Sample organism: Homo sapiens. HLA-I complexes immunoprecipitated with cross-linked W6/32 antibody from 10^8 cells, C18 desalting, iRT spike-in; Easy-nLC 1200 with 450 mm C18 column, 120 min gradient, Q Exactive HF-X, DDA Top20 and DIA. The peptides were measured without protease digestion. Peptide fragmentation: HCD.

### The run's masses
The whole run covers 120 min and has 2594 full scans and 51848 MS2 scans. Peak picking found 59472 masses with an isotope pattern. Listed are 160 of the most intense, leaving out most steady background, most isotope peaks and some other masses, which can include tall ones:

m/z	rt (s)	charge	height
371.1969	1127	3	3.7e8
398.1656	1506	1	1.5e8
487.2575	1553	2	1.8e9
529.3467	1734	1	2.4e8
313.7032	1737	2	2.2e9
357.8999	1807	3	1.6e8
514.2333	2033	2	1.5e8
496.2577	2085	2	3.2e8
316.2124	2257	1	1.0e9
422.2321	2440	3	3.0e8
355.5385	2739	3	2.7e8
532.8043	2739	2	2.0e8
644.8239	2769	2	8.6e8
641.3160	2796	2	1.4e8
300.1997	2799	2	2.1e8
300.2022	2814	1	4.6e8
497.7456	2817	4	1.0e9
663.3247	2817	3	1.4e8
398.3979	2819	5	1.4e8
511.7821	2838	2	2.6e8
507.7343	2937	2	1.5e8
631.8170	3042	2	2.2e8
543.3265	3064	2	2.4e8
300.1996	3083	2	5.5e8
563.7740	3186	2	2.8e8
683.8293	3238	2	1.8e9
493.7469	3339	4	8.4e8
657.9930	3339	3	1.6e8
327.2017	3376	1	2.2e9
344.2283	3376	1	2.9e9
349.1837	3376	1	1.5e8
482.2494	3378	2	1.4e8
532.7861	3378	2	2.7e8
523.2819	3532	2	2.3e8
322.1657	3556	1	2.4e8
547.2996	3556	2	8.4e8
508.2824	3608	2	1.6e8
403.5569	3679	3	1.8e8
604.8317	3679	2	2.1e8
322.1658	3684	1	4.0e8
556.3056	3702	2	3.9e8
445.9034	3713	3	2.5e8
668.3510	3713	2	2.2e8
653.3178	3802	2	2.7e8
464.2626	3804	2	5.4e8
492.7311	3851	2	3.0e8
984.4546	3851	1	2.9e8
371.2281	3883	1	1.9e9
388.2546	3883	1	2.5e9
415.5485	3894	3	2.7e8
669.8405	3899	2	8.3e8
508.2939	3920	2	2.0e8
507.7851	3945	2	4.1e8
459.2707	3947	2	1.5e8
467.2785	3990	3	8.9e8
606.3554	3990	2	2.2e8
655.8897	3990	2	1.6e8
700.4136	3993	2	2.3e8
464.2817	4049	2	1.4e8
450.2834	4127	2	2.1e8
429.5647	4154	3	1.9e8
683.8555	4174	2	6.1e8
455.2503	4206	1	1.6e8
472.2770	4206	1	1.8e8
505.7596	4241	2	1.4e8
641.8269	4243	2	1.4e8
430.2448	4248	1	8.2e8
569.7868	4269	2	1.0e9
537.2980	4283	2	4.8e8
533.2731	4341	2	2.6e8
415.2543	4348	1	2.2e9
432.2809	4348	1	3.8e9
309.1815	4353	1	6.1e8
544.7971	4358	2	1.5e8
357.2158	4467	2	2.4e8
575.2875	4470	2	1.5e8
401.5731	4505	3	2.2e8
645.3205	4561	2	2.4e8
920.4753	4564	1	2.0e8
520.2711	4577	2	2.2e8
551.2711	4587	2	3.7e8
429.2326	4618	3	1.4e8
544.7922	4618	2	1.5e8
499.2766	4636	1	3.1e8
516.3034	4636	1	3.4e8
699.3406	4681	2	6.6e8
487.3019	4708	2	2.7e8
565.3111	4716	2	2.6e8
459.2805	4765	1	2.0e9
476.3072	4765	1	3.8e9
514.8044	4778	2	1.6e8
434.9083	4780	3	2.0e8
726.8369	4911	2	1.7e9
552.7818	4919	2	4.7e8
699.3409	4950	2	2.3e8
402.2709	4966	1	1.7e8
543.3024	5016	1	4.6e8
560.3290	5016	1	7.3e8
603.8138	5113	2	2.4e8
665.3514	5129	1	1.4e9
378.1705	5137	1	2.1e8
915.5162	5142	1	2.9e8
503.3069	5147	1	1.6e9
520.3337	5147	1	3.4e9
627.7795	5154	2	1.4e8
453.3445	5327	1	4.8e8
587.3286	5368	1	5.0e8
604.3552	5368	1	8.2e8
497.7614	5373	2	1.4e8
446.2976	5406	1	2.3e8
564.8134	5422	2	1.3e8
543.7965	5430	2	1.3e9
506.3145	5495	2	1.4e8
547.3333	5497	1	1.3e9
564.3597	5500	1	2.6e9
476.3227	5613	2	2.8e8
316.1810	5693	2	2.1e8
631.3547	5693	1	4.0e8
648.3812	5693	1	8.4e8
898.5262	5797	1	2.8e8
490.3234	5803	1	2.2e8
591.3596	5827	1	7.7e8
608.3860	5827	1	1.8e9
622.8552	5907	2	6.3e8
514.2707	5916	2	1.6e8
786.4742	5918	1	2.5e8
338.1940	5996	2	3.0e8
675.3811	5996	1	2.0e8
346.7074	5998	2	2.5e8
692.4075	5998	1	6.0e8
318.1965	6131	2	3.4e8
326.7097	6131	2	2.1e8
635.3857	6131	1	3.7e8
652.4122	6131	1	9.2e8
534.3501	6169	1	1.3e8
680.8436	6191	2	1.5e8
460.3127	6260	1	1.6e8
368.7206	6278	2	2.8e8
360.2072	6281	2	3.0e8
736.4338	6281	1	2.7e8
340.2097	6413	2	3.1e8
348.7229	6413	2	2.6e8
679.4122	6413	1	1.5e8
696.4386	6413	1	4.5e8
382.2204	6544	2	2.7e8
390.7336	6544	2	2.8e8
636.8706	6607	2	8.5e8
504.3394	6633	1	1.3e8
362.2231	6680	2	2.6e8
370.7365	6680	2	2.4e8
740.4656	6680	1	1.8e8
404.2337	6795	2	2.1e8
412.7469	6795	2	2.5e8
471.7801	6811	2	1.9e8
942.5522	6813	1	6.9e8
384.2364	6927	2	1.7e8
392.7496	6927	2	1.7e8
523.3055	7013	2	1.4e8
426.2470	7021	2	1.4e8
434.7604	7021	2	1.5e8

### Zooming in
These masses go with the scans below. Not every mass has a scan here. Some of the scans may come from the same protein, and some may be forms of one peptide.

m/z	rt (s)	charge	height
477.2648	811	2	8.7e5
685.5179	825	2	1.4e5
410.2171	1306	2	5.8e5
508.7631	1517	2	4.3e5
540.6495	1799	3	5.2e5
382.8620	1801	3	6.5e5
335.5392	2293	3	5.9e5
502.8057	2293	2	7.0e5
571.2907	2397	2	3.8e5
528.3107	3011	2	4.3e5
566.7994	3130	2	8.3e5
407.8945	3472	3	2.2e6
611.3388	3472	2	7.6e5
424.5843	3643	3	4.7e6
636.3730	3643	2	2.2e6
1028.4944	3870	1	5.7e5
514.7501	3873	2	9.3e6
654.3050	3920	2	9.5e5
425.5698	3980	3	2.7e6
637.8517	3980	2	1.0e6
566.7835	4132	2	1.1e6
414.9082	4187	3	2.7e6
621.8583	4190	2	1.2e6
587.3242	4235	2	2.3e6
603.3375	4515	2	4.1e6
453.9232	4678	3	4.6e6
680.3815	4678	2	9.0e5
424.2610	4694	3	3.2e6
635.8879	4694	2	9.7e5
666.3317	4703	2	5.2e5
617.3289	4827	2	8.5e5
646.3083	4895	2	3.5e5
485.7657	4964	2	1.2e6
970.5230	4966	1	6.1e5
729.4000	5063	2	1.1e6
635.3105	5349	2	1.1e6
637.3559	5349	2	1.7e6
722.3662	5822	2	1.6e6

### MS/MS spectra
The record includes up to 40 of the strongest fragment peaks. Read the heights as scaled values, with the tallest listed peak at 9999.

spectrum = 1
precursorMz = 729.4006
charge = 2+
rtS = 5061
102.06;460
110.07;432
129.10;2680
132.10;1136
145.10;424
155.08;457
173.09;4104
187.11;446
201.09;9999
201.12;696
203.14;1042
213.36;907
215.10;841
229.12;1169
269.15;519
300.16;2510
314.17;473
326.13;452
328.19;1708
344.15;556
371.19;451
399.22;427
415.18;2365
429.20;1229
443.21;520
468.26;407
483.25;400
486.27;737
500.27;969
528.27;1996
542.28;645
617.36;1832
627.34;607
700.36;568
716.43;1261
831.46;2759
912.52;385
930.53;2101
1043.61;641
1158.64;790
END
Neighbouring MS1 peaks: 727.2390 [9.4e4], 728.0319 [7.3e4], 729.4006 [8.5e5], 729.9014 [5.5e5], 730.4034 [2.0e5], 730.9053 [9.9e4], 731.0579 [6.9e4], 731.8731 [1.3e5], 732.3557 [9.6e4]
Annotated peaks:
  102.06 Imm-E
  132.10 y1
  173.09 a2
  187.11 int. VD-CO
  201.09 b2
  201.12 int. EV-CO
  203.14 y2
  215.10 int. VD
  229.12 int. EV
  300.16 b3
  326.13 int. EVD-H2O
  328.19 int. VDL
  344.15 int. EVD
  415.18 b4
  443.21 int. DLVD
  500.27 a5
  528.27 b5
  617.36 y6
  627.34 b6
  716.43 y7
  831.46 y8
  912.52 y9-H2O
  930.53 y9
  1043.61 y10
  1158.64 y11
Likeliest peptide: AEVDLVDVKGQTAL (confidence 0.99)

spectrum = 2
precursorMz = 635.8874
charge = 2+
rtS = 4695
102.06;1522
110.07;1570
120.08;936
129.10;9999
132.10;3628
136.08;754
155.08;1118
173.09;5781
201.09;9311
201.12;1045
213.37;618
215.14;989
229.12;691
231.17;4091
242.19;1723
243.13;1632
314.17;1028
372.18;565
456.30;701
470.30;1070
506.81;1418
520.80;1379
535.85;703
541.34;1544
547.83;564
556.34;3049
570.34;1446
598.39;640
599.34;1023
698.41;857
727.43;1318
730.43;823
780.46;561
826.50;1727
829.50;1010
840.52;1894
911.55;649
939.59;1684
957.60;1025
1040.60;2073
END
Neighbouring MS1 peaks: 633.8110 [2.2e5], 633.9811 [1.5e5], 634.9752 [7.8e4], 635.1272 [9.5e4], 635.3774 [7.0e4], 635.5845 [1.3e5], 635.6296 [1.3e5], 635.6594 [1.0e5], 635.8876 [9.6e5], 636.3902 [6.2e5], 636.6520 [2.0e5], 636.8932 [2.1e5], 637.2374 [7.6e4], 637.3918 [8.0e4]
Annotated peaks:
  102.06 Imm-E
  132.10 y1
  173.09 a2
  201.09 b2
  201.12 int. EV-CO
  215.14 int. EI-CO
  229.12 int. EV
  231.17 y2
  242.19 int. IK
  243.13 int. EI
  314.17 b3
  372.18 int. ELE
  470.30 y8-H2O^2
  520.80 b9^2
  535.85 y9^2
  541.34 b5
  570.34 b10^2
  730.43 y6
  780.46 b7-H2O
  829.50 y7
  911.55 b8
  939.59 y8-H2O
  957.60 y8
  1040.60 b9
Likeliest peptide: AEIKVKELEVL (confidence 0.99)

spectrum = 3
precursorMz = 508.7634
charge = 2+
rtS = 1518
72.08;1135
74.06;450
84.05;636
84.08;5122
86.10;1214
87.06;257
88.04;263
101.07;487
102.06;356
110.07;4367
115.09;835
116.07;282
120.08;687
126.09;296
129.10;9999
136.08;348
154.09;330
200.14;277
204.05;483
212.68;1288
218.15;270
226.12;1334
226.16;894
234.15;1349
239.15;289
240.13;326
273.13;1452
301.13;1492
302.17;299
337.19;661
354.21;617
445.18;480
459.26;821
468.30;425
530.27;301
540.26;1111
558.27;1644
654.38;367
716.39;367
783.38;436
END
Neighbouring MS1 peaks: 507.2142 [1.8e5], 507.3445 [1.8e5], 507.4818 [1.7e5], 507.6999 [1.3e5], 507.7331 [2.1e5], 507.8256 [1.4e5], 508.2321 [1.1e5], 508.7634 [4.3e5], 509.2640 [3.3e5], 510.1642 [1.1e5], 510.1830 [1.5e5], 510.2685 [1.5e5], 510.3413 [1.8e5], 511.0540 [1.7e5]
Annotated peaks:
  84.05 Imm-Q-NH3
  84.08 Imm-K-NH3
  86.10 Imm-L/I
  88.04 y1-H2O
  101.07 Imm-Q
  110.07 Imm-H
  136.08 Imm-Y
  234.15 y2
  273.13 a2
  301.13 b2
  354.21 int. PQK
  445.18 b4
  459.26 y4
  530.27 a5
  540.26 b5-H2O
  558.27 b5
  716.39 y7
  783.38 b7
Likeliest peptide: HYGSLPQKS (confidence 0.75); or something unlisted (confidence 0.25)

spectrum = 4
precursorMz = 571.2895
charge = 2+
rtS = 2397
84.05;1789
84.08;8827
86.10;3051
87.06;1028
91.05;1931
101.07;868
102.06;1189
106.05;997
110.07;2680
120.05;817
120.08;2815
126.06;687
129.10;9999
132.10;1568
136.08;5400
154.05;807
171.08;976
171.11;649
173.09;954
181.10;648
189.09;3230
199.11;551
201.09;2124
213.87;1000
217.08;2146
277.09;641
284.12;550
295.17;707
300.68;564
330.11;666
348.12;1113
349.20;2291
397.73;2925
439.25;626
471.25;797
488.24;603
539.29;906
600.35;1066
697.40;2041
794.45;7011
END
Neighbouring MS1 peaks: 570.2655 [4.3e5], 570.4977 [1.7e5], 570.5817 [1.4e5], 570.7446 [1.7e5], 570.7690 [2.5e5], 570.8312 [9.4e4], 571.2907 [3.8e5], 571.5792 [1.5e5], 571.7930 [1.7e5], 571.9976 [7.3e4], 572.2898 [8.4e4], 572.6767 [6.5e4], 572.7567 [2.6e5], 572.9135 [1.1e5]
Annotated peaks:
  84.05 Imm-E-H2O
  86.10 Imm-L/I
  101.07 Imm-Q
  102.06 Imm-E
  132.10 y1
  173.09 a2
  201.09 b2
  284.12 b3-CH4SO
  300.68 y5^2
  330.11 b3-H2O
  348.12 b3
  349.20 y6^2
  397.73 y7^2
  439.25 y8-CH4SO^2
  471.25 y8^2
  539.29 precursor-CH4SO^2
  600.35 y5
  697.40 y6
  794.45 y7
Likeliest peptide: AEM[Oxidation]PPPQSRL (confidence 0.99)

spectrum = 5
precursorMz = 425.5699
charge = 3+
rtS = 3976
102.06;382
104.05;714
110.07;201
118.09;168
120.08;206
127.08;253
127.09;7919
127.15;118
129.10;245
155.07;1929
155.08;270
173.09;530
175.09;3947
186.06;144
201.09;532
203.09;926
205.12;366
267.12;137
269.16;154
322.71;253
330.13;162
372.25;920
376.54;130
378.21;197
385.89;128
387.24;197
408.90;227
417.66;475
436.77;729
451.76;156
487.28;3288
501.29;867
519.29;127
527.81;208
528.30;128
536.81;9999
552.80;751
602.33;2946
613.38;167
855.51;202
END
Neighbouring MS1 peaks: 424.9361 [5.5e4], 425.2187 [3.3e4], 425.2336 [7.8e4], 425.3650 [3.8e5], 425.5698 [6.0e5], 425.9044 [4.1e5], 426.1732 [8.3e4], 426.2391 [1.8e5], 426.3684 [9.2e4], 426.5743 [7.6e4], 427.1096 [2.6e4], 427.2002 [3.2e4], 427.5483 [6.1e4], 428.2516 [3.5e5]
Annotated peaks:
  102.06 Imm-E
  104.05 Imm-M
  118.09 y1
  173.09 int. AE-CO
  175.09 a2
  201.09 int. AE
  203.09 b2
  205.12 y2
  330.13 int. AEE
  372.25 y6^2
  436.77 y7^2
  501.29 y8^2
  527.81 y9-H2O^2
  528.30 y9-NH3^2
  536.81 y9^2
  602.33 y10^2
  613.38 y5-NH3
  855.51 y7-NH3
Likeliest peptide: AMAEEIRRLSV (confidence 0.99)

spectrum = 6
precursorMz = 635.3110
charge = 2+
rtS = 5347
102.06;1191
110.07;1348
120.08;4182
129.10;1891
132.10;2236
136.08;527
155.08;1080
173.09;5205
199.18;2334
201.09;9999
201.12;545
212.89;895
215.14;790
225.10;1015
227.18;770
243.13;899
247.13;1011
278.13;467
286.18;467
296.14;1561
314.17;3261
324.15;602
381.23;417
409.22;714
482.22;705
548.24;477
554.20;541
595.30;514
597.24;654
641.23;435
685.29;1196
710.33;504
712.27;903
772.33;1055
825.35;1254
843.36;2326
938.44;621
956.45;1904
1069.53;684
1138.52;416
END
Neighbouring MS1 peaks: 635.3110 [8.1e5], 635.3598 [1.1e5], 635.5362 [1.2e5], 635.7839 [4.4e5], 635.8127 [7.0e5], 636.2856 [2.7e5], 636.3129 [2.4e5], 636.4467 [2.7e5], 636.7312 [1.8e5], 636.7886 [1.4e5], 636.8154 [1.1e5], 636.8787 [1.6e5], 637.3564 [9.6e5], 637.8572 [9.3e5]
Annotated peaks:
  102.06 Imm-E
  110.07 Imm-H
  132.10 y1
  173.09 a2
  199.18 int. II-CO
  201.09 b2
  215.14 int. EI-CO
  225.10 int. SH
  227.18 int. II
  243.13 int. EI
  247.13 y2
  278.13 int. ASH-H2O
  286.18 a3
  296.14 int. ASH
  314.17 b3
  324.15 int. HW
  409.22 int. IASH
  482.22 int. ASHW
  548.24 y4
  554.20 int. HWDD
  685.29 y5
  772.33 y6
  825.35 y7-H2O
  843.36 y7
  938.44 y8-H2O
  956.45 y8
  1069.53 y9
  1138.52 b10
Likeliest peptide: AEIIASHWDDL (confidence 0.99)

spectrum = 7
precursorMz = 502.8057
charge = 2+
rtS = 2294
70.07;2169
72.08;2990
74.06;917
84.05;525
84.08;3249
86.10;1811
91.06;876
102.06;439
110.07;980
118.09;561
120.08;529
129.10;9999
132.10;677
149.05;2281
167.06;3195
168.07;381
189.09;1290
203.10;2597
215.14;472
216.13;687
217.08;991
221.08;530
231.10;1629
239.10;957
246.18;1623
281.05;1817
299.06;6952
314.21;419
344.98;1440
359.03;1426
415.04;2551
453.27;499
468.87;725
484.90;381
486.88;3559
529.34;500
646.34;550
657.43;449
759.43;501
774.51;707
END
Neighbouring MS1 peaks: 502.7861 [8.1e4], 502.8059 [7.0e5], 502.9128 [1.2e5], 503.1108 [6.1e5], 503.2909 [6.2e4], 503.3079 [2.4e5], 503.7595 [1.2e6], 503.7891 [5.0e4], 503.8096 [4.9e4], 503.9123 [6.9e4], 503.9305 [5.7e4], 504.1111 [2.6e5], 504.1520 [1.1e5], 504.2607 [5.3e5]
Annotated peaks:
  72.08 Imm-V
  74.06 a1
  84.05 Imm-E-H2O
  84.08 Imm-K-NH3
  86.10 Imm-L/I
  102.06 Imm-E
  118.09 y1
  203.10 a2
  231.10 b2
  246.18 y2
  314.21 int. TVI
  646.34 b6
  759.43 b7
  774.51 y7
Likeliest peptide: TESKTVIKV (confidence 0.99)

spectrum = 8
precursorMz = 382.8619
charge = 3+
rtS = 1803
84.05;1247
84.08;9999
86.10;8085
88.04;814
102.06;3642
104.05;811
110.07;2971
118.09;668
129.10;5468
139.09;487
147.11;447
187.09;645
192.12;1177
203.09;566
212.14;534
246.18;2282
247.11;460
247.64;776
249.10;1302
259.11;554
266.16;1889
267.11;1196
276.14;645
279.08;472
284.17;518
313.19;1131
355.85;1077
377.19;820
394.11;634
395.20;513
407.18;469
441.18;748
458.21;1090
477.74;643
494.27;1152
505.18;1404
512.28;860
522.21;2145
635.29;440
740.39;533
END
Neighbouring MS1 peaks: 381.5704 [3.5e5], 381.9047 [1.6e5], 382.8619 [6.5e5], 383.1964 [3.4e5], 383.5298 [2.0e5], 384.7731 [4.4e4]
Annotated peaks:
  84.05 Imm-E-H2O
  84.08 Imm-K-NH3
  86.10 Imm-L/I
  88.04 Imm-D
  102.06 Imm-E
  104.05 Imm-M
  110.07 Imm-H
  118.09 y1
  192.12 y3^2
  212.14 b2-CH4SO
  246.18 y2
  247.64 y4-H2O^2
  249.10 int. EH-H2O
  259.11 b2-NH3
  266.16 int. HK
  267.11 int. EH
  276.14 b2
  279.08 int. M[Oxidation]M
  313.19 y5^2
  377.19 precursor-NH3^3
  394.11 int. M[Oxidation]MD
  395.20 int. EHK
  407.18 b3
  458.21 b4-CH4SO
  494.27 y4-H2O
  505.18 b4-NH3
  512.28 y4
  522.21 b4
  635.29 b5
  740.39 y6
Likeliest peptide: KM[Oxidation]MDLEHKV (confidence 0.98)

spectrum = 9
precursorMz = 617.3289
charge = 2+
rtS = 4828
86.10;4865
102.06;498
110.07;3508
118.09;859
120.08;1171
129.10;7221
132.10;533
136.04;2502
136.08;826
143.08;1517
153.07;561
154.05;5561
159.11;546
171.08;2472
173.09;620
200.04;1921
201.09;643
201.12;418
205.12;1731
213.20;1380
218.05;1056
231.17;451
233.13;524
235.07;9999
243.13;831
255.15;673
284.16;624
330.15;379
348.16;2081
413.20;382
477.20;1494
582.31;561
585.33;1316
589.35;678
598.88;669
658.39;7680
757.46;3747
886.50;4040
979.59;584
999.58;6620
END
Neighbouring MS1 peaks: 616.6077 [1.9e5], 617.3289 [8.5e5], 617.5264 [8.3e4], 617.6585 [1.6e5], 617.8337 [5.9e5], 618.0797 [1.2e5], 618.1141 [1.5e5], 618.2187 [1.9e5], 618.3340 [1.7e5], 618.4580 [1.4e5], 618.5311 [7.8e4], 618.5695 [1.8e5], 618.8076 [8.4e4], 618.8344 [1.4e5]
Annotated peaks:
  86.10 Imm-L/I
  102.06 Imm-E
  118.09 y1
  171.08 b2-CH4SO
  201.12 int. SI
  205.12 y2
  235.07 b2
  243.13 int. LE
  284.16 b3-CH4SO
  330.15 b3-H2O
  348.16 b3
  413.20 b4-CH4SO
  477.20 b4
  585.33 precursor-CH4SO^2
  658.39 y6
  757.46 y7
  886.50 y8
  999.58 y9
Likeliest peptide: SM[Oxidation]LEVPRSISV (confidence 0.90)

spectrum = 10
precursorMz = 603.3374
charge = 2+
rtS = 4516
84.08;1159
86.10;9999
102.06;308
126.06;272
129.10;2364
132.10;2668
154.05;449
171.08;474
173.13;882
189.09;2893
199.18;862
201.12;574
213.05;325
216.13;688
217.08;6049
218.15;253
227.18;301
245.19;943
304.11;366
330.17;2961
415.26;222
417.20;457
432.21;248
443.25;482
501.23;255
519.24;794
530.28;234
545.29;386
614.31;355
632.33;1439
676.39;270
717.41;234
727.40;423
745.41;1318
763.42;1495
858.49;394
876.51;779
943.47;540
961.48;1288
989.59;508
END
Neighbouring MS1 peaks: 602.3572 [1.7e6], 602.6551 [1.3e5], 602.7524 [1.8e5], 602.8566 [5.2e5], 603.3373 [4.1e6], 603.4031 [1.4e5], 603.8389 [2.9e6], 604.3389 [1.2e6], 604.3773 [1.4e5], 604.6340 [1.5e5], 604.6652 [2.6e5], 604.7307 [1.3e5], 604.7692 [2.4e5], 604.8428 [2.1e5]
Annotated peaks:
  84.08 Imm-K-NH3
  86.10 Imm-L/I
  102.06 Imm-E
  132.10 y1
  173.13 int. IS-CO
  189.09 a2
  201.12 int. IS
  216.13 int. SK
  217.08 b2
  227.18 y2-H2O
  245.19 y2
  304.11 int. SSE
  330.17 b3
  415.26 a4
  417.20 int. SSEI
  432.21 int. KSSE
  443.25 b4
  530.28 b5
  676.39 y6
  717.41 a7
  727.40 b7-H2O
  745.41 b7
  763.42 y7
  858.49 y8-H2O
  876.51 y8
  943.47 b9-H2O
  961.48 b9
  989.59 y9
Likeliest peptide: SELISKSSEIL (confidence 0.99)

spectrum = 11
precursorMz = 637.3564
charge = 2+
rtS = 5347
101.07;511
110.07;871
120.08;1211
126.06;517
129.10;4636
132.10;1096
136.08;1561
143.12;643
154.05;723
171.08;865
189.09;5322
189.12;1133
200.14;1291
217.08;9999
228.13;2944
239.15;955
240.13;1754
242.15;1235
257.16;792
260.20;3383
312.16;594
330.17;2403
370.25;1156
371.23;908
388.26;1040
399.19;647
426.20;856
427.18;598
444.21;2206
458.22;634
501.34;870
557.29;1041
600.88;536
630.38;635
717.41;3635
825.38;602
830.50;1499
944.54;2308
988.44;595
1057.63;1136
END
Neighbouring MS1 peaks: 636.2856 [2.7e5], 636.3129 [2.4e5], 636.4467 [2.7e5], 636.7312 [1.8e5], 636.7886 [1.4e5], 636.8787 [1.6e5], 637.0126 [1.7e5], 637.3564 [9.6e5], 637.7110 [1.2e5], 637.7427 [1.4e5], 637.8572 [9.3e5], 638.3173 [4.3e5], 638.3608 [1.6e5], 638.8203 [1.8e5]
Annotated peaks:
  101.07 Imm-Q
  132.10 y1
  189.09 a2
  200.14 int. LN-CO
  217.08 b2
  228.13 int. LN
  242.15 int. IQ
  257.16 int. QK
  260.20 y2
  312.16 b3-H2O
  330.17 b3
  370.25 y3-H2O
  371.23 y3-NH3
  388.26 y3
  426.20 b4-H2O
  427.18 b4-NH3
  444.21 b4
  458.22 int. SEIQ
  501.34 y4
  557.29 b5
  630.38 y5
  717.41 y6
  830.50 y7
  944.54 y8
  1057.63 y9
Likeliest peptide: SELNISEIQKL (confidence 0.99)

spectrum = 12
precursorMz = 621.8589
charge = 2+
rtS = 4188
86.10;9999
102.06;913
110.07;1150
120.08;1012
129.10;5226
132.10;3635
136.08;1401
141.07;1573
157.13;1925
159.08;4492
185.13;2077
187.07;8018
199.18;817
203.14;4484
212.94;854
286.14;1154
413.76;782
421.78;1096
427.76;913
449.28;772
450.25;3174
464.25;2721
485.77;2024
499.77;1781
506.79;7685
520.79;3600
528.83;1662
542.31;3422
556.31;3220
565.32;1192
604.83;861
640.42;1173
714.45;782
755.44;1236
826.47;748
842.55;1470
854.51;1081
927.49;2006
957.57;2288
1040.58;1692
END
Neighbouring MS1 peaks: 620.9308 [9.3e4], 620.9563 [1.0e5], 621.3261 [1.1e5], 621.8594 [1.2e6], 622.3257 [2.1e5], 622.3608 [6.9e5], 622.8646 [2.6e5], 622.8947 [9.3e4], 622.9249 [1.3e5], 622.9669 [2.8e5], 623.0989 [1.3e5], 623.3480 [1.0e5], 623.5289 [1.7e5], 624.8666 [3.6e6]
Annotated peaks:
  86.10 Imm-L/I
  102.06 Imm-E
  132.10 y1
  159.08 a2
  185.13 y2-H2O
  187.07 b2
  203.14 y2
  286.14 b3
  421.78 y7^2
  464.25 b8^2
  520.79 b9^2
  528.83 y9^2
  556.31 b10^2
  714.45 y6
  842.55 y7
  927.49 b8
  957.57 y8
  1040.58 b9
Likeliest peptide: GEVDKRELIAL (confidence 0.99)

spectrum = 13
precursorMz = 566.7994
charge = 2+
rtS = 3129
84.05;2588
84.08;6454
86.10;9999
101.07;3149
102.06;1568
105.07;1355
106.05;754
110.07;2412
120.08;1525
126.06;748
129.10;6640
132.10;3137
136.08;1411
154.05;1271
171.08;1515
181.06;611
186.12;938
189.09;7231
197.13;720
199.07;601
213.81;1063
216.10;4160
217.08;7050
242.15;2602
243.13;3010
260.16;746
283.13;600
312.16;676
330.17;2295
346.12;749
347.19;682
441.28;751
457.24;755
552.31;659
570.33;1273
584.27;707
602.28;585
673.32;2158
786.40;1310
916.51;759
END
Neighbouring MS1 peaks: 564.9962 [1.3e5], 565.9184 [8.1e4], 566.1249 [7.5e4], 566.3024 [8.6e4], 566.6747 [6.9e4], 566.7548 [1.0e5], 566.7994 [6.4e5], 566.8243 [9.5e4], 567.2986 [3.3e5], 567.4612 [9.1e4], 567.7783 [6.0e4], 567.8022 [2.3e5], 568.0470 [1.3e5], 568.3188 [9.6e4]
Annotated peaks:
  84.05 Imm-E-H2O
  84.08 Imm-K-NH3
  86.10 Imm-L/I
  101.07 Imm-Q
  102.06 Imm-E
  132.10 y1
  186.12 int. GK
  189.09 a2
  199.07 b2-H2O
  216.10 int. SQ
  217.08 b2
  242.15 y2-H2O
  243.13 y2-NH3
  260.16 y2
  330.17 y3-NH3
  346.12 b3
  347.19 y3
  584.27 b6-H2O
  602.28 b6
  673.32 b7
  786.40 b8
  916.51 y9
Likeliest peptide: SEEGKAAISQL (confidence 0.99)

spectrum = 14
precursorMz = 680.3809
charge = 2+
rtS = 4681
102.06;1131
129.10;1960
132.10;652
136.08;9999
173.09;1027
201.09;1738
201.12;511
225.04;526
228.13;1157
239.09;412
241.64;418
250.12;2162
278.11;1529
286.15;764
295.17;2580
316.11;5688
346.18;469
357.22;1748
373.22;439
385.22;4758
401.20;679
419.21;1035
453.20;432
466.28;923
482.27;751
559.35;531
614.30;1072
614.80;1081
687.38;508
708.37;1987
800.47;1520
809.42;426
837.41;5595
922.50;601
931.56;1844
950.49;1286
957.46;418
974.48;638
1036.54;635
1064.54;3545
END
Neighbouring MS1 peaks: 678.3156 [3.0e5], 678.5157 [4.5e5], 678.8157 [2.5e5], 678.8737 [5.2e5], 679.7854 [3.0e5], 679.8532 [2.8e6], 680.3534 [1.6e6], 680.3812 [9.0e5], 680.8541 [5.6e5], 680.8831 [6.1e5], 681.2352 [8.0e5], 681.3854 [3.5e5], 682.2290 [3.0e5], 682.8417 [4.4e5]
Annotated peaks:
  102.06 Imm-E
  132.10 y1
  173.09 a2
  201.09 b2
  316.11 b3
  373.22 int. PFK
  466.28 y8^2
  559.35 y5
  687.38 int. PFKKGE
  931.56 y8
Likeliest peptide: AEDLPFKKGEIL (confidence 0.90)

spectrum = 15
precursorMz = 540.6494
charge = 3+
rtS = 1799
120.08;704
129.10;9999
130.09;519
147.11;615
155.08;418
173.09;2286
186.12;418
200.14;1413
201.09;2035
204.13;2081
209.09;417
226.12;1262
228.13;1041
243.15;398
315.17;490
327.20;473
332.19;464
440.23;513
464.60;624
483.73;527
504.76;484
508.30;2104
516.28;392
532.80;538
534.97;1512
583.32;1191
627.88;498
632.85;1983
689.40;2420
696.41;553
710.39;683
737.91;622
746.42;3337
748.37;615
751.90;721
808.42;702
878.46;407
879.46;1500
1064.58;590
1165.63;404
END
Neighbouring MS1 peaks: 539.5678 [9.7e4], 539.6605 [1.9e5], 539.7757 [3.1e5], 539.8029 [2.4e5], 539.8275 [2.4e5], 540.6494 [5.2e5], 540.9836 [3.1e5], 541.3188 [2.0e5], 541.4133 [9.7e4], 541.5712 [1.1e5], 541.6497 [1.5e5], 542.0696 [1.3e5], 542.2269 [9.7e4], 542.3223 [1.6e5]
Annotated peaks:
  129.10 y1-H2O
  130.09 y1-NH3
  147.11 y1
  186.12 y2-H2O
  200.14 int. NI-CO
  204.13 y2
  226.12 b2-NH3
  228.13 int. NI
  243.15 b2
  315.17 y3-NH3
  327.20 b6^2
  332.19 y3
  516.28 y5
  532.80 y10^2
  534.97 precursor-NH3^3
  583.32 y11^2
  632.85 y12^2
  689.40 y13^2
  710.39 y7
  737.91 y14-NH3^2
  746.42 y14^2
  1064.58 y10
  1165.63 y11
Likeliest peptide: KNIVTPRTPPPSQGK (confidence 0.99)

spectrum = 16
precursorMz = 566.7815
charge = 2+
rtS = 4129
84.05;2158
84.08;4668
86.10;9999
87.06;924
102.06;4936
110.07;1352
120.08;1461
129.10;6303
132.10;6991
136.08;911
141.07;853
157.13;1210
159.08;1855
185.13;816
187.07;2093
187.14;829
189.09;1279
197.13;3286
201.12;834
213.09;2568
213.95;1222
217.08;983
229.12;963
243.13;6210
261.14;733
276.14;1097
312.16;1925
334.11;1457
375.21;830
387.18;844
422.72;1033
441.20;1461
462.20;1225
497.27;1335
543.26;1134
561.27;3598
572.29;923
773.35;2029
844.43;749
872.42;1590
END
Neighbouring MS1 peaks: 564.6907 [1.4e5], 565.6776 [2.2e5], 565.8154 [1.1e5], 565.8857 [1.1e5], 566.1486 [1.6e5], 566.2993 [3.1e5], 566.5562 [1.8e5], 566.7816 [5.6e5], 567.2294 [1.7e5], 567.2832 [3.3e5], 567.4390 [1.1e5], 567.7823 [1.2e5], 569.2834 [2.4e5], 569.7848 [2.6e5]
Annotated peaks:
  84.05 Imm-E-H2O
  84.08 Imm-K-NH3
  86.10 Imm-L/I
  102.06 Imm-E
  132.10 y1
  159.08 a2
  187.07 b2
  197.13 int. VP
  201.12 int. VE-CO
  213.09 int. PD
  229.12 int. VE
  243.13 y2-H2O
  261.14 y2
  276.14 int. M[Oxidation]K
  312.16 int. VPD
  334.11 b3
  375.21 int. M[Oxidation]KV
  387.18 b7^2
  441.20 int. PDVE
  462.20 b4
  497.27 b5-CH4SO
  543.26 b5-H2O
  561.27 b5
  572.29 y5
  773.35 b7
  844.43 a8
  872.42 b8
Likeliest peptide: GEM[Oxidation]KVPDVEI (confidence 0.99)

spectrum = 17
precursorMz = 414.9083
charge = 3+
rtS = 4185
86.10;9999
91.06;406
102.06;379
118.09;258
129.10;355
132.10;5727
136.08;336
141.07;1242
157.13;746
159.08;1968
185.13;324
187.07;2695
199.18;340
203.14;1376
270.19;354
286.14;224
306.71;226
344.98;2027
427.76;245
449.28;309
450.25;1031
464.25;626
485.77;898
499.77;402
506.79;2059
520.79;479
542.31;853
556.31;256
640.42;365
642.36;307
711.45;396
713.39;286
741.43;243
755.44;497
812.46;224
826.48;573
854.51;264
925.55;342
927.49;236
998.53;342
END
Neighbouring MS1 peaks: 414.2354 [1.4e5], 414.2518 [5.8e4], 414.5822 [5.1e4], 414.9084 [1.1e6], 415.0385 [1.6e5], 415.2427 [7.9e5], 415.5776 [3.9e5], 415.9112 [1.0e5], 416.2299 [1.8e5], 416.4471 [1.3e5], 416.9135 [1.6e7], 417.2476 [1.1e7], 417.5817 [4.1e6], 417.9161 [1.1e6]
Same neutral mass as scan 12, in a different charge state and at about the same time. Recurring here: scan 12's b2, b3, b8, b8^2, b9^2, b10^2, y1 and y2.
Annotated peaks:
  86.10 Imm-L/I
  102.06 Imm-E
  132.10 y1
  159.08 a2
  185.13 y2-H2O
  187.07 b2
  203.14 y2
  286.14 b3
  464.25 b8^2
  520.79 b9^2
  556.31 b10^2
  927.49 b8
Likeliest peptide: GEVDKRELIAL (confidence 0.98)

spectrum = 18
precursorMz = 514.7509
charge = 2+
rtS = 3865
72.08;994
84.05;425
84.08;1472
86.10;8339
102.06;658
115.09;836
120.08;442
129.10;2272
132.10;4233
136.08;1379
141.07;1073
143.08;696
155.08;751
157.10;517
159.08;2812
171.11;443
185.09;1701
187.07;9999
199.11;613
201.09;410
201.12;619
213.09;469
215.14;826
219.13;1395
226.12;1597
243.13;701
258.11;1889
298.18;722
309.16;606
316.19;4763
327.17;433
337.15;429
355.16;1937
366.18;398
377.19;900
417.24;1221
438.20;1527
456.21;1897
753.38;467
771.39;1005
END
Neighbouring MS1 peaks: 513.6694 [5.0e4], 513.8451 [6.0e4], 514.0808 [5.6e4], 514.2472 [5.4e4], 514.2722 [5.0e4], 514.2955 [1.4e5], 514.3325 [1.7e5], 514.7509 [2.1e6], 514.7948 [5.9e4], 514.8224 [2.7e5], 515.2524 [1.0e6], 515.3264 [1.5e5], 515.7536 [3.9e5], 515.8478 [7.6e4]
Annotated peaks:
  84.05 Imm-E-H2O
  86.10 Imm-L/I
  102.06 Imm-E
  132.10 y1
  155.08 int. PG
  157.10 int. PS-CO
  159.08 a2
  171.11 int. TP-CO
  185.09 int. PS
  187.07 b2
  199.11 int. TP
  201.09 int. EA
  201.12 y2-H2O
  219.13 y2
  226.12 int. APG
  258.11 b3
  298.18 y3-H2O
  316.19 y3
  327.17 a4
  337.15 b4-H2O
  355.16 b4
  417.24 y4
  456.21 int. PGAET
  753.38 y8-H2O
  771.39 y8
Likeliest peptide: GEAPGAETPSL (confidence 0.99)

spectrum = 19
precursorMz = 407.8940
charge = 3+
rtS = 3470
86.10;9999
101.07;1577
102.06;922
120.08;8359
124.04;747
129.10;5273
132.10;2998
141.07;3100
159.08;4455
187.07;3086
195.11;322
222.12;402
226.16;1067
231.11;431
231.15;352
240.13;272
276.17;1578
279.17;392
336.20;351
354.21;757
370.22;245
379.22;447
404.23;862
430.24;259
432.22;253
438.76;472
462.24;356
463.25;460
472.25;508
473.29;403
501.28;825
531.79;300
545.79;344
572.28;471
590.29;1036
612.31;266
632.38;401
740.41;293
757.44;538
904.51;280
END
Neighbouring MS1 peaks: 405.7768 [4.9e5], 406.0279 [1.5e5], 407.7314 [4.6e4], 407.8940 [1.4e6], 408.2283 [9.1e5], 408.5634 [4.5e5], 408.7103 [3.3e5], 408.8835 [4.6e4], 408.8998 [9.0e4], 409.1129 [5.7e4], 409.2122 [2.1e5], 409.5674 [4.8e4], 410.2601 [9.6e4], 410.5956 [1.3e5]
Annotated peaks:
  86.10 Imm-L/I
  101.07 Imm-Q
  102.06 Imm-E
  120.08 Imm-F
  132.10 y1
  159.08 a2
  187.07 b2
  226.16 int. PK
  276.17 int. FK
  279.17 y2
  354.21 int. KQP
  404.23 int. FKQ
  462.24 b4
  463.25 b8-H2O^2
  472.25 b8^2
  501.28 int. FKQP
  545.79 b9^2
  572.28 b5-H2O
  590.29 b5
  632.38 y5
Likeliest peptide: GEFKQPKQFI (confidence 0.99)

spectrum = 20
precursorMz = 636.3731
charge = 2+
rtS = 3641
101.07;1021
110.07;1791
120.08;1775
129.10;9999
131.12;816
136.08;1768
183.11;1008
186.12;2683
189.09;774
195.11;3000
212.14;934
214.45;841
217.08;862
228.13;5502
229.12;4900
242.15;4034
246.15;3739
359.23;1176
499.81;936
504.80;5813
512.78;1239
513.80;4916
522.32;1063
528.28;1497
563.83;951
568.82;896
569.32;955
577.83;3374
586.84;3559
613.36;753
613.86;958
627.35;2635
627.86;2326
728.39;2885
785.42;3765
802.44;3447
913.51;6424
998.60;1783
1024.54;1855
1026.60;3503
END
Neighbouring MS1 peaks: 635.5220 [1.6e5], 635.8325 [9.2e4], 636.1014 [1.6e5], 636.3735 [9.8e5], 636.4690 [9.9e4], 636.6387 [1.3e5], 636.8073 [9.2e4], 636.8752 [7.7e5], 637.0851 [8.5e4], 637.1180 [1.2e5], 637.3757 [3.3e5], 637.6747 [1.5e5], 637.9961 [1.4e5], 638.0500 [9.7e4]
Annotated peaks:
  101.07 Imm-Q
  186.12 int. GK
  228.13 y2-H2O
  229.12 y2-NH3
  242.15 int. LQ
  246.15 y2
  359.23 y3
  504.80 b9-H2O^2
  513.80 b9^2
  528.28 b4
  568.82 b10-H2O^2
  569.32 b10-NH3^2
  577.83 b10^2
  627.35 b5
  627.86 precursor-NH3^2
  728.39 b6
  785.42 b7
  913.51 b8
  998.60 a9
  1026.60 b9
Likeliest peptide: RLEEVTGKLQV (confidence 0.99)

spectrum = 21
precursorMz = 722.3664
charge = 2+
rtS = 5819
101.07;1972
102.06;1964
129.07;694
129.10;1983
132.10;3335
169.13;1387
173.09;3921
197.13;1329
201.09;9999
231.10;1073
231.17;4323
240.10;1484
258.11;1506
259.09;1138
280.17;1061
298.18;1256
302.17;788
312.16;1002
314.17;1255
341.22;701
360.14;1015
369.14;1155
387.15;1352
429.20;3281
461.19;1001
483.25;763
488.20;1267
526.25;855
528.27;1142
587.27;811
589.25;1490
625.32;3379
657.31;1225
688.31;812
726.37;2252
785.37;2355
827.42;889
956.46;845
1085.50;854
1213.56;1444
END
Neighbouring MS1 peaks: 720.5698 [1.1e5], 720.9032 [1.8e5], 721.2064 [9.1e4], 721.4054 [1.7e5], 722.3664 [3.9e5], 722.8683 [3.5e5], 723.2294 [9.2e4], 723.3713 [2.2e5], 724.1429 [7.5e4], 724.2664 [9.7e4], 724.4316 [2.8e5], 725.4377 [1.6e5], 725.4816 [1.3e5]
Annotated peaks:
  101.07 Imm-Q
  102.06 Imm-E
  132.10 y1
  169.13 int. PV-CO
  173.09 a2
  197.13 int. PV
  201.09 b2
  231.10 int. TE
  231.17 y2
  240.10 int. EQ-H2O
  258.11 int. EQ
  259.09 int. EE
  280.17 int. PVT-H2O
  298.18 int. PVT
  302.17 int. VTT
  312.16 int. DPV
  314.17 b3
  341.22 y3-H2O
  360.14 int. TEE
  369.14 int. EEQ-H2O
  387.15 int. EEQ
  429.20 b4
  461.19 int. TTEE
  488.20 int. TEEQ
  526.25 b5
  528.27 int. PVTTE
  625.32 b6
  657.31 int. PVTTEE
  726.37 b7
  827.42 b8
  956.46 b9
  1085.50 b10
  1213.56 b11
Likeliest peptide: AELDPVTTEEQVL (confidence 0.99)

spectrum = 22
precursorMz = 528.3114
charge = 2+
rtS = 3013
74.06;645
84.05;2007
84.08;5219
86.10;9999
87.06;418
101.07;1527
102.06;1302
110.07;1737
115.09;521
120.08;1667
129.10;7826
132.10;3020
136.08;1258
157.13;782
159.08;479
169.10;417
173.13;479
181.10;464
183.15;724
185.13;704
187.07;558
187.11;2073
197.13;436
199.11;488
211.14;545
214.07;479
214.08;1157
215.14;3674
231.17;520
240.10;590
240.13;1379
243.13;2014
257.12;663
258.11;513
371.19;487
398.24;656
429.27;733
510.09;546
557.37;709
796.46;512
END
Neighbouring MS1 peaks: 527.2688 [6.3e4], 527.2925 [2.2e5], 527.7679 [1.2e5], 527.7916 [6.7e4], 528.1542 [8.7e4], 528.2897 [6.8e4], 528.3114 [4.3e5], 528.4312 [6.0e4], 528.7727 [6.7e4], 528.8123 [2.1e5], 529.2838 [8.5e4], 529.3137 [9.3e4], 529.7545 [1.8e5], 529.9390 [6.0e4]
Annotated peaks:
  74.06 Imm-T
  84.05 Imm-E-H2O
  84.08 Imm-K-NH3
  86.10 Imm-L/I
  101.07 Imm-Q
  102.06 Imm-E
  132.10 y1
  215.14 a2
  231.17 y2
  243.13 b2
  371.19 b3
  398.24 y7-H2O^2
  429.27 y4
  557.37 y5
  796.46 y7-NH3
Likeliest peptide: LEQQKPTVI (confidence 0.95)

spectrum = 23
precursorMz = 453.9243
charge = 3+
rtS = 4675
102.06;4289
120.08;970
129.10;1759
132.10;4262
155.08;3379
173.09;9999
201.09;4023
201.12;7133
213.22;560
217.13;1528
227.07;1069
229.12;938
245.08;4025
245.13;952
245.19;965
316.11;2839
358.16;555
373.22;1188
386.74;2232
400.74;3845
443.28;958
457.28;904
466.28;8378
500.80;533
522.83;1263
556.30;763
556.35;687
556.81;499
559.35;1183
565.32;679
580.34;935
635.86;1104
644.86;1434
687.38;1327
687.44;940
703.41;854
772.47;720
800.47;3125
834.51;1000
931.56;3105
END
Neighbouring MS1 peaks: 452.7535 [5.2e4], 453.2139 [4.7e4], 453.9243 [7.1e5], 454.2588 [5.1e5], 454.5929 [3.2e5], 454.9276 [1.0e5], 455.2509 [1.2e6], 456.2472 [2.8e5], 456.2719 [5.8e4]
The same neutral mass as scan 14, in a different charge state and at about the same time. Shared peaks include scan 14's b2, b3, y1, y5, y8 and y8^2.
Annotated peaks:
  102.06 Imm-E
  120.08 Imm-F
  132.10 y1
  173.09 a2
  201.09 b2
  201.12 int. DL-CO
  217.13 int. PF-CO
  227.07 int. ED-H2O
  229.12 int. DL
  245.08 int. ED
  245.13 int. PF
  245.19 y2
  316.11 b3
  358.16 int. EDL
  373.22 int. PFK
  457.28 y8-H2O^2
  466.28 y8^2
  522.83 y9^2
  559.35 y5
  580.34 y10^2
  635.86 y11-H2O^2
  644.86 y11^2
  687.38 int. PFKKGE
  687.44 y6
  834.51 y7
  931.56 y8
Likeliest peptide: AEDLPFKKGEIL (confidence 0.99)

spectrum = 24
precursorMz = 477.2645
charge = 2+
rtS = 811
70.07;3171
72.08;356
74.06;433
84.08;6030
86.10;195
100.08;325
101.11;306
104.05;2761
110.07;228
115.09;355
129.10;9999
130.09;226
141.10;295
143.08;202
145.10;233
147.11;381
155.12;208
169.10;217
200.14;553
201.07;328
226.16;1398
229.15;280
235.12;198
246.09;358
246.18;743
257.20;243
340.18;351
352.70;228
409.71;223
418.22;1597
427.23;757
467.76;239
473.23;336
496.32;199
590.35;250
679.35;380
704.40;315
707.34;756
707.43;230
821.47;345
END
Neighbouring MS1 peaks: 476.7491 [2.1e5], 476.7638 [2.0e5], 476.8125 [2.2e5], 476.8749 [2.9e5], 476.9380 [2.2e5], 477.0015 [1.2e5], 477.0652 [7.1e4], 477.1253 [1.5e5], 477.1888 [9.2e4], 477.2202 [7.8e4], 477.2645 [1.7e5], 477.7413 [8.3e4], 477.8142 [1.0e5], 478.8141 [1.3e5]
Annotated peaks: no assignments
Likeliest peptide: no confident match

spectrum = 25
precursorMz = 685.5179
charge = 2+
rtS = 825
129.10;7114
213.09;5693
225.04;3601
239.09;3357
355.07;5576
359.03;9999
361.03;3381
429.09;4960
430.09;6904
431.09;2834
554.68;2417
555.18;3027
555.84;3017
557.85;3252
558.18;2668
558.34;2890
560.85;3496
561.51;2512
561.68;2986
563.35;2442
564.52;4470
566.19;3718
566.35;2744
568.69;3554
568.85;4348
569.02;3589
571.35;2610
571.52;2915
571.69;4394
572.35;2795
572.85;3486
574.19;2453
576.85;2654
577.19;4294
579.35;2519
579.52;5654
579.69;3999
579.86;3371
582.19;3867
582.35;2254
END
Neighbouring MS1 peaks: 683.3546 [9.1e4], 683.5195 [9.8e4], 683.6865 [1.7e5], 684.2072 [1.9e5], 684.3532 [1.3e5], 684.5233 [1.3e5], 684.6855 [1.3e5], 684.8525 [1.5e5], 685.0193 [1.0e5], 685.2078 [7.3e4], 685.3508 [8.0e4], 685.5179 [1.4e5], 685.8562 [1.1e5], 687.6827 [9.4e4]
Annotated peaks: no assignments
Likeliest peptide: no reliable match

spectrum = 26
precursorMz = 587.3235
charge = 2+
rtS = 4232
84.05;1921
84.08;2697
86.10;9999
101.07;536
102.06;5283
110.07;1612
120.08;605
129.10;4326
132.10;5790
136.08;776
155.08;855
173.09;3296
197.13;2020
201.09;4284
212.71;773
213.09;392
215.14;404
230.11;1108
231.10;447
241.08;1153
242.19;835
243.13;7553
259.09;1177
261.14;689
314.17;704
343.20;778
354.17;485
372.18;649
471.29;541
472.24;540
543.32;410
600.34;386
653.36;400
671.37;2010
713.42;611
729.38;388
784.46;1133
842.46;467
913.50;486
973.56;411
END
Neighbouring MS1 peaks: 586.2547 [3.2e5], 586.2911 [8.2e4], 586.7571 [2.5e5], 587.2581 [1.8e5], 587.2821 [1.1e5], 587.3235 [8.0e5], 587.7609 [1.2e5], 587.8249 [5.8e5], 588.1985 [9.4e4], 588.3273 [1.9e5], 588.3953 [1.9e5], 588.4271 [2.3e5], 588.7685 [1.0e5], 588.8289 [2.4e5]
Annotated peaks:
  84.05 Imm-E-H2O
  84.08 Imm-K-NH3
  86.10 Imm-L/I
  101.07 Imm-Q
  102.06 Imm-E
  132.10 y1
  173.09 a2
  201.09 b2
  230.11 int. TQ
  231.10 int. EE-CO
  241.08 int. EE-H2O
  242.19 int. LK
  243.13 y2-H2O
  259.09 int. EE
  261.14 y2
  314.17 b3
  343.20 int. TQI
  372.18 y3-H2O
  471.29 int. LKTQ
  472.24 int. TQIE
  543.32 b5
  653.36 b6-H2O
  671.37 b6
  784.46 b7
  842.46 y7-H2O
  913.50 b8
  973.56 y8
Likeliest peptide: AELKTQIEEL (confidence 0.99)

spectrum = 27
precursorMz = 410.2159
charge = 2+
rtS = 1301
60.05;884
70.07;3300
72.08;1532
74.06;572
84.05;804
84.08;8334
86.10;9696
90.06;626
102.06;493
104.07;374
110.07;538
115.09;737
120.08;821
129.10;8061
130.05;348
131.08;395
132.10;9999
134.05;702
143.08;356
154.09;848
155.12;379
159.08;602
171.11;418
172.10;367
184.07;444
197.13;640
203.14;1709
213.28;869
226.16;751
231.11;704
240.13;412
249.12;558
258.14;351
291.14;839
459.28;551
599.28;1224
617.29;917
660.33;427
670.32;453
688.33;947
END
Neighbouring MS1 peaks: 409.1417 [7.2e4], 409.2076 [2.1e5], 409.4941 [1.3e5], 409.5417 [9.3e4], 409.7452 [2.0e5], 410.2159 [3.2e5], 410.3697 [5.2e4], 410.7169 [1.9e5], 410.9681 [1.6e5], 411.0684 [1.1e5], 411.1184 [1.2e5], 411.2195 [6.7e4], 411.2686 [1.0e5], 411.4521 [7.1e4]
Annotated peaks:
  60.05 Imm-S
  84.05 Imm-E-H2O
  84.08 Imm-K-NH3
  86.10 Imm-L/I
  102.06 Imm-E
  131.08 int. SA-CO
  132.10 y1
  159.08 int. SA
  203.14 y2
  240.13 b2-H2O
  258.14 b2
  599.28 b7-H2O
  617.29 b7
  660.33 a8
  670.32 b8-H2O
  688.33 b8
Likeliest peptide: KEGAGSSAL (confidence 0.90)

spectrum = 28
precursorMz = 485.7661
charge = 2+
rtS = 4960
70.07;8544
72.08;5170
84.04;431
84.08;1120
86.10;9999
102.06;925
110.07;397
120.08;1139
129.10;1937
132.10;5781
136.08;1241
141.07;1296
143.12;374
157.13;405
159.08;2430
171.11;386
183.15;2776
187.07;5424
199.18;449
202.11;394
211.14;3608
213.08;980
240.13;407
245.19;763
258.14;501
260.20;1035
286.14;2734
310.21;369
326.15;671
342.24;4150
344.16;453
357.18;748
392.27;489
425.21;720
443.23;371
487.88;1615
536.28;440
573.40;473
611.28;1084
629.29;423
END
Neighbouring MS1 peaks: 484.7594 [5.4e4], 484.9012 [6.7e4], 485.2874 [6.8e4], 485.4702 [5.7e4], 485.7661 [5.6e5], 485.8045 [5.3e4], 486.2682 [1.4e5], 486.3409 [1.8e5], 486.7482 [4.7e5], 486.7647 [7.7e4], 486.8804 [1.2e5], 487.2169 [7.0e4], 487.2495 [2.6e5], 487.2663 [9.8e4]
Annotated peaks:
  70.07 Imm-P
  72.08 Imm-V
  84.04 Imm-E-H2O
  86.10 Imm-L/I
  102.06 Imm-E
  132.10 y1
  143.12 int. VA-CO
  159.08 a2
  171.11 int. VA
  183.15 int. PL-CO
  187.07 b2
  211.14 int. PL
  245.19 y2
  258.14 a3
  286.14 b3
  342.24 y3
  357.18 b4
  611.28 b8-H2O
  629.29 b8
Likeliest peptide: GEVAGGGTPLL (confidence 0.99)

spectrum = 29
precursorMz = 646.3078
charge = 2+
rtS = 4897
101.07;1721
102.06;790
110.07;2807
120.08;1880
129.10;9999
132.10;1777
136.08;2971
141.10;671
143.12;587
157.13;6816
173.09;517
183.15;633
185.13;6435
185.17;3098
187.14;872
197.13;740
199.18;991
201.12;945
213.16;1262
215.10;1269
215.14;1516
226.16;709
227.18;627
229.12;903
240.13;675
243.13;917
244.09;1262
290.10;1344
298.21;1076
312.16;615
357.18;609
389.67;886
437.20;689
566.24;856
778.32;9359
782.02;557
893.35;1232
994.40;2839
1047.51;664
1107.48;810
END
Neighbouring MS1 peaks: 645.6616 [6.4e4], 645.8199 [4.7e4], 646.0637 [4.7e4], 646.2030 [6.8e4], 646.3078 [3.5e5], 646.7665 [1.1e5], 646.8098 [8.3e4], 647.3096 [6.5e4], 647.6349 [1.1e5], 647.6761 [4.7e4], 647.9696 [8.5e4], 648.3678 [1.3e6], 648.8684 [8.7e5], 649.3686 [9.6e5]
Annotated peaks:
  102.06 Imm-E
  157.13 a2
  185.13 b2
  187.14 int. IT-CO
  197.13 int. IT-H2O
  199.18 int. LI-CO
  215.14 int. IT
  227.18 int. LI
  298.21 b3
  389.67 y6^2
  437.20 y3
  566.24 y4
  778.32 y6
  893.35 y7
  994.40 y8
  1107.48 y9
Likeliest peptide: ALITDPDEMRM (confidence 0.99)

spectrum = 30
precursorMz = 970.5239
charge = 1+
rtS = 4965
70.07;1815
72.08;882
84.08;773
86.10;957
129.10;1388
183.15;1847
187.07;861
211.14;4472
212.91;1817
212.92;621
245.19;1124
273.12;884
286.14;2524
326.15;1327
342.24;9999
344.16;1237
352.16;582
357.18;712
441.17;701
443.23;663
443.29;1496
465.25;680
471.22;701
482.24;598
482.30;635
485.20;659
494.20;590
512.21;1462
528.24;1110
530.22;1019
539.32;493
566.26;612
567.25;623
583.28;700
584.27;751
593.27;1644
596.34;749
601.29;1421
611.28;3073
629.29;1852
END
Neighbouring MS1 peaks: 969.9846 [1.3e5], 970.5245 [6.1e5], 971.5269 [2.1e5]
The same neutral mass as scan 28, in a different charge state and at about the same time. The peaks in common include that scan's b2, b3, b4, b8, y2 and y3.
Annotated peaks:
  70.07 Imm-P
  72.08 Imm-V
  86.10 Imm-L/I
  183.15 int. PL-CO
  187.07 b2
  211.14 int. PL
  245.19 y2
  273.12 int. GGGT
  286.14 b3
  342.24 y3
  357.18 b4
  443.23 a6
  443.29 y4
  471.22 b6
  482.30 y5-H2O
  528.24 b7
  539.32 y6-H2O
  596.34 y7-H2O
  601.29 a8
  611.28 b8-H2O
  629.29 b8
Likeliest peptide: GEVAGGGTPLL (confidence 0.99)

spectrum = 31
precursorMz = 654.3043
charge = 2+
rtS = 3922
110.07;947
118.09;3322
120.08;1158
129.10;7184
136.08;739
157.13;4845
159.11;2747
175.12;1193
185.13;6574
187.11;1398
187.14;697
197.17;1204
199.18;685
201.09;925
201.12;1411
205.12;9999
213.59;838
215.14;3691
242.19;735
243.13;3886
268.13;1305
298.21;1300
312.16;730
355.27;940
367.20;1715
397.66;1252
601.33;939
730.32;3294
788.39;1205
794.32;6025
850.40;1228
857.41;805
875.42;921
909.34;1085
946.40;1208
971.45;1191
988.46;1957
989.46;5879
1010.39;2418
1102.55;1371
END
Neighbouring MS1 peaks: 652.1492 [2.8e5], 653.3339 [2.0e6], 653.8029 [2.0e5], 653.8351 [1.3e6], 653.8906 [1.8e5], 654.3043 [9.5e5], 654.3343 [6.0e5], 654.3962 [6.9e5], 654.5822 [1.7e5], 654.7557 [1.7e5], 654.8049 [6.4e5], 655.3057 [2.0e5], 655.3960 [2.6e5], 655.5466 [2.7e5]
Compared with scan 29, this peptide measures about 15.99 Da heavier. The peaks in common include that scan's b2 and b3. Shifted by that mass, divided by the ion's charge: that scan's y6 to 794.32, y6^2 to 397.66, y7 to 909.34, y8 to 1010.39.
Annotated peaks:
  157.13 a2
  185.13 b2
  298.21 b3
  397.66 y6^2
  730.32 y6-CH4SO
  794.32 y6
  909.34 y7
  946.40 y8-CH4SO
  1010.39 y8
Likeliest peptide: ALITDPDEM[Oxidation]RM (confidence 0.80); or ALITDPDEMRM[Oxidation] (confidence 0.05)

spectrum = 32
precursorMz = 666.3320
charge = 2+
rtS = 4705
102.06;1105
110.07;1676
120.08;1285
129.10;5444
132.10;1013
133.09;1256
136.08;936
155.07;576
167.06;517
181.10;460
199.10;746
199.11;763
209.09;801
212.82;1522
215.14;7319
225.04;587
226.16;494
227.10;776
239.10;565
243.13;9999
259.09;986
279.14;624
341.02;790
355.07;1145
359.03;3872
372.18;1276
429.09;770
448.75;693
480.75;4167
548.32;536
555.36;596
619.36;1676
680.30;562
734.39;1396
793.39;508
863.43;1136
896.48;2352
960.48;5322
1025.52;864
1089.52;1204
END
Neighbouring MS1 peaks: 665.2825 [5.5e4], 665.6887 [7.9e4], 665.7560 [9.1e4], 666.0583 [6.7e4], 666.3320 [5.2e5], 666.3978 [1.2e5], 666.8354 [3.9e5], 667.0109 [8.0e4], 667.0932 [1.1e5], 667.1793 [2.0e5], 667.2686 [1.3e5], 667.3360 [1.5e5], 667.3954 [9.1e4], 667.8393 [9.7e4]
Annotated peaks:
  102.06 Imm-E
  132.10 y1
  199.11 int. EP-CO
  209.09 int. EP-H2O
  215.14 a2
  227.10 int. EP
  243.13 b2
  259.09 int. EE
  279.14 y2
  372.18 b3
  448.75 y8-CH4SO^2
  480.75 y8^2
  548.32 y4
  555.36 y5-CH4SO
  619.36 y5
  734.39 y6
  863.43 y7
  896.48 y8-CH4SO
  960.48 y8
  1025.52 y9-CH4SO
  1089.52 y9
Likeliest peptide: LEEPEDARIM[Oxidation]L (confidence 0.99)

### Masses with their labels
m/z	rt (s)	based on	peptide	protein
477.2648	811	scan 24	no label	-
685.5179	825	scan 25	no label	-
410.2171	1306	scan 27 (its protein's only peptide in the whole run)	KEGAGSSAL	STRBP (rests on one peptide)
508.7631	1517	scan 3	HYGSLPQKS (uncertain)	MBP, if the peptide is right
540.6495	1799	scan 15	KNIVTPRTPPPSQGK	MBP
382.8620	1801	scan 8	KM[Oxidation]MDLEHKV	CHD7
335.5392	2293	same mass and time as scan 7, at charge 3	TESKTVIKV	BPTF
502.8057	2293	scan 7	TESKTVIKV	BPTF
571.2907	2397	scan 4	AEM[Oxidation]PPPQSRL	HELZ
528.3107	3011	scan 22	LEQQKPTVI	BPTF
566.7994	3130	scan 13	SEEGKAAISQL	OXSR1
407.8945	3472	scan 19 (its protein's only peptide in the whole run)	GEFKQPKQFI	EPC2 (rests on one peptide)
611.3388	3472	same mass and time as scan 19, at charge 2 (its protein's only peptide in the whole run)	GEFKQPKQFI	EPC2 (rests on one peptide)
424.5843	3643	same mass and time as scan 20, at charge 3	RLEEVTGKLQV	PRPF6
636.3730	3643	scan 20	RLEEVTGKLQV	PRPF6
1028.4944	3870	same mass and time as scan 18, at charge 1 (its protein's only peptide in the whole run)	GEAPGAETPSL	TMUB1 (rests on one peptide)
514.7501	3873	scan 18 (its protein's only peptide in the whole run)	GEAPGAETPSL	TMUB1 (rests on one peptide)
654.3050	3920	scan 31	ALITDPDEM[Oxidation]RM (site uncertain)	FEM1A
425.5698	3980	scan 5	AMAEEIRRLSV	MFN2
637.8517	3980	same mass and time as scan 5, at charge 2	AMAEEIRRLSV	MFN2
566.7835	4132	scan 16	GEM[Oxidation]KVPDVEI	AHNAK
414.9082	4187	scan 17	GEVDKRELIAL	ASCC3
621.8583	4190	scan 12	GEVDKRELIAL	ASCC3
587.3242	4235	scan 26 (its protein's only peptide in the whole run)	AELKTQIEEL	JDP2 (rests on one peptide)
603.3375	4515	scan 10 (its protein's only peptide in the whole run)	SELISKSSEIL	TRIM37 (rests on one peptide)
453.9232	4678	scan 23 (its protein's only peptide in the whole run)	AEDLPFKKGEIL	CRKL (rests on one peptide)
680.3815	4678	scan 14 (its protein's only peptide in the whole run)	AEDLPFKKGEIL	CRKL (rests on one peptide)
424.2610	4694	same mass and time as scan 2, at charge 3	AEIKVKELEVL	CLIP1
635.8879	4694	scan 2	AEIKVKELEVL	CLIP1
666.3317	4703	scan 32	LEEPEDARIM[Oxidation]L	PRPF6
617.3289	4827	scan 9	SM[Oxidation]LEVPRSISV	PLEKHA7
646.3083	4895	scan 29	ALITDPDEMRM	FEM1A
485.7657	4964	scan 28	GEVAGGGTPLL	FEM1A
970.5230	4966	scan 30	GEVAGGGTPLL	FEM1A
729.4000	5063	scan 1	AEVDLVDVKGQTAL	ASB1
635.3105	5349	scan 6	AEIIASHWDDL	ANKFY1
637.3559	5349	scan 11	SELNISEIQKL	BICD2 (or a close relative)
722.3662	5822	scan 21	AELDPVTTEEQVL	MFN2

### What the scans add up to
- Scans 5 and 21: 2 peptides of Mitofusin-2 (MFN2, O95140). These scans cover residues 64-76 and 433-443 of its 757 residues.
- Scans 7 and 22: 2 peptides of Nucleosome-remodeling factor subunit BPTF (BPTF, Q12830). These scans cover residues 1723-1731 and 2046-2054 of its 3046 residues.
- Scans 20 and 32: 2 peptides of Pre-mRNA-processing factor 6 (PRPF6, O94906). These scans cover residues 317-327 and 413-423 of its 941 residues.
- Scans 28, 29, 30 and 31: 2 peptides of Protein fem-1 homolog A (FEM1A, Q9BSK4). These scans cover residues 36-46 and 362-372 of its 669 residues.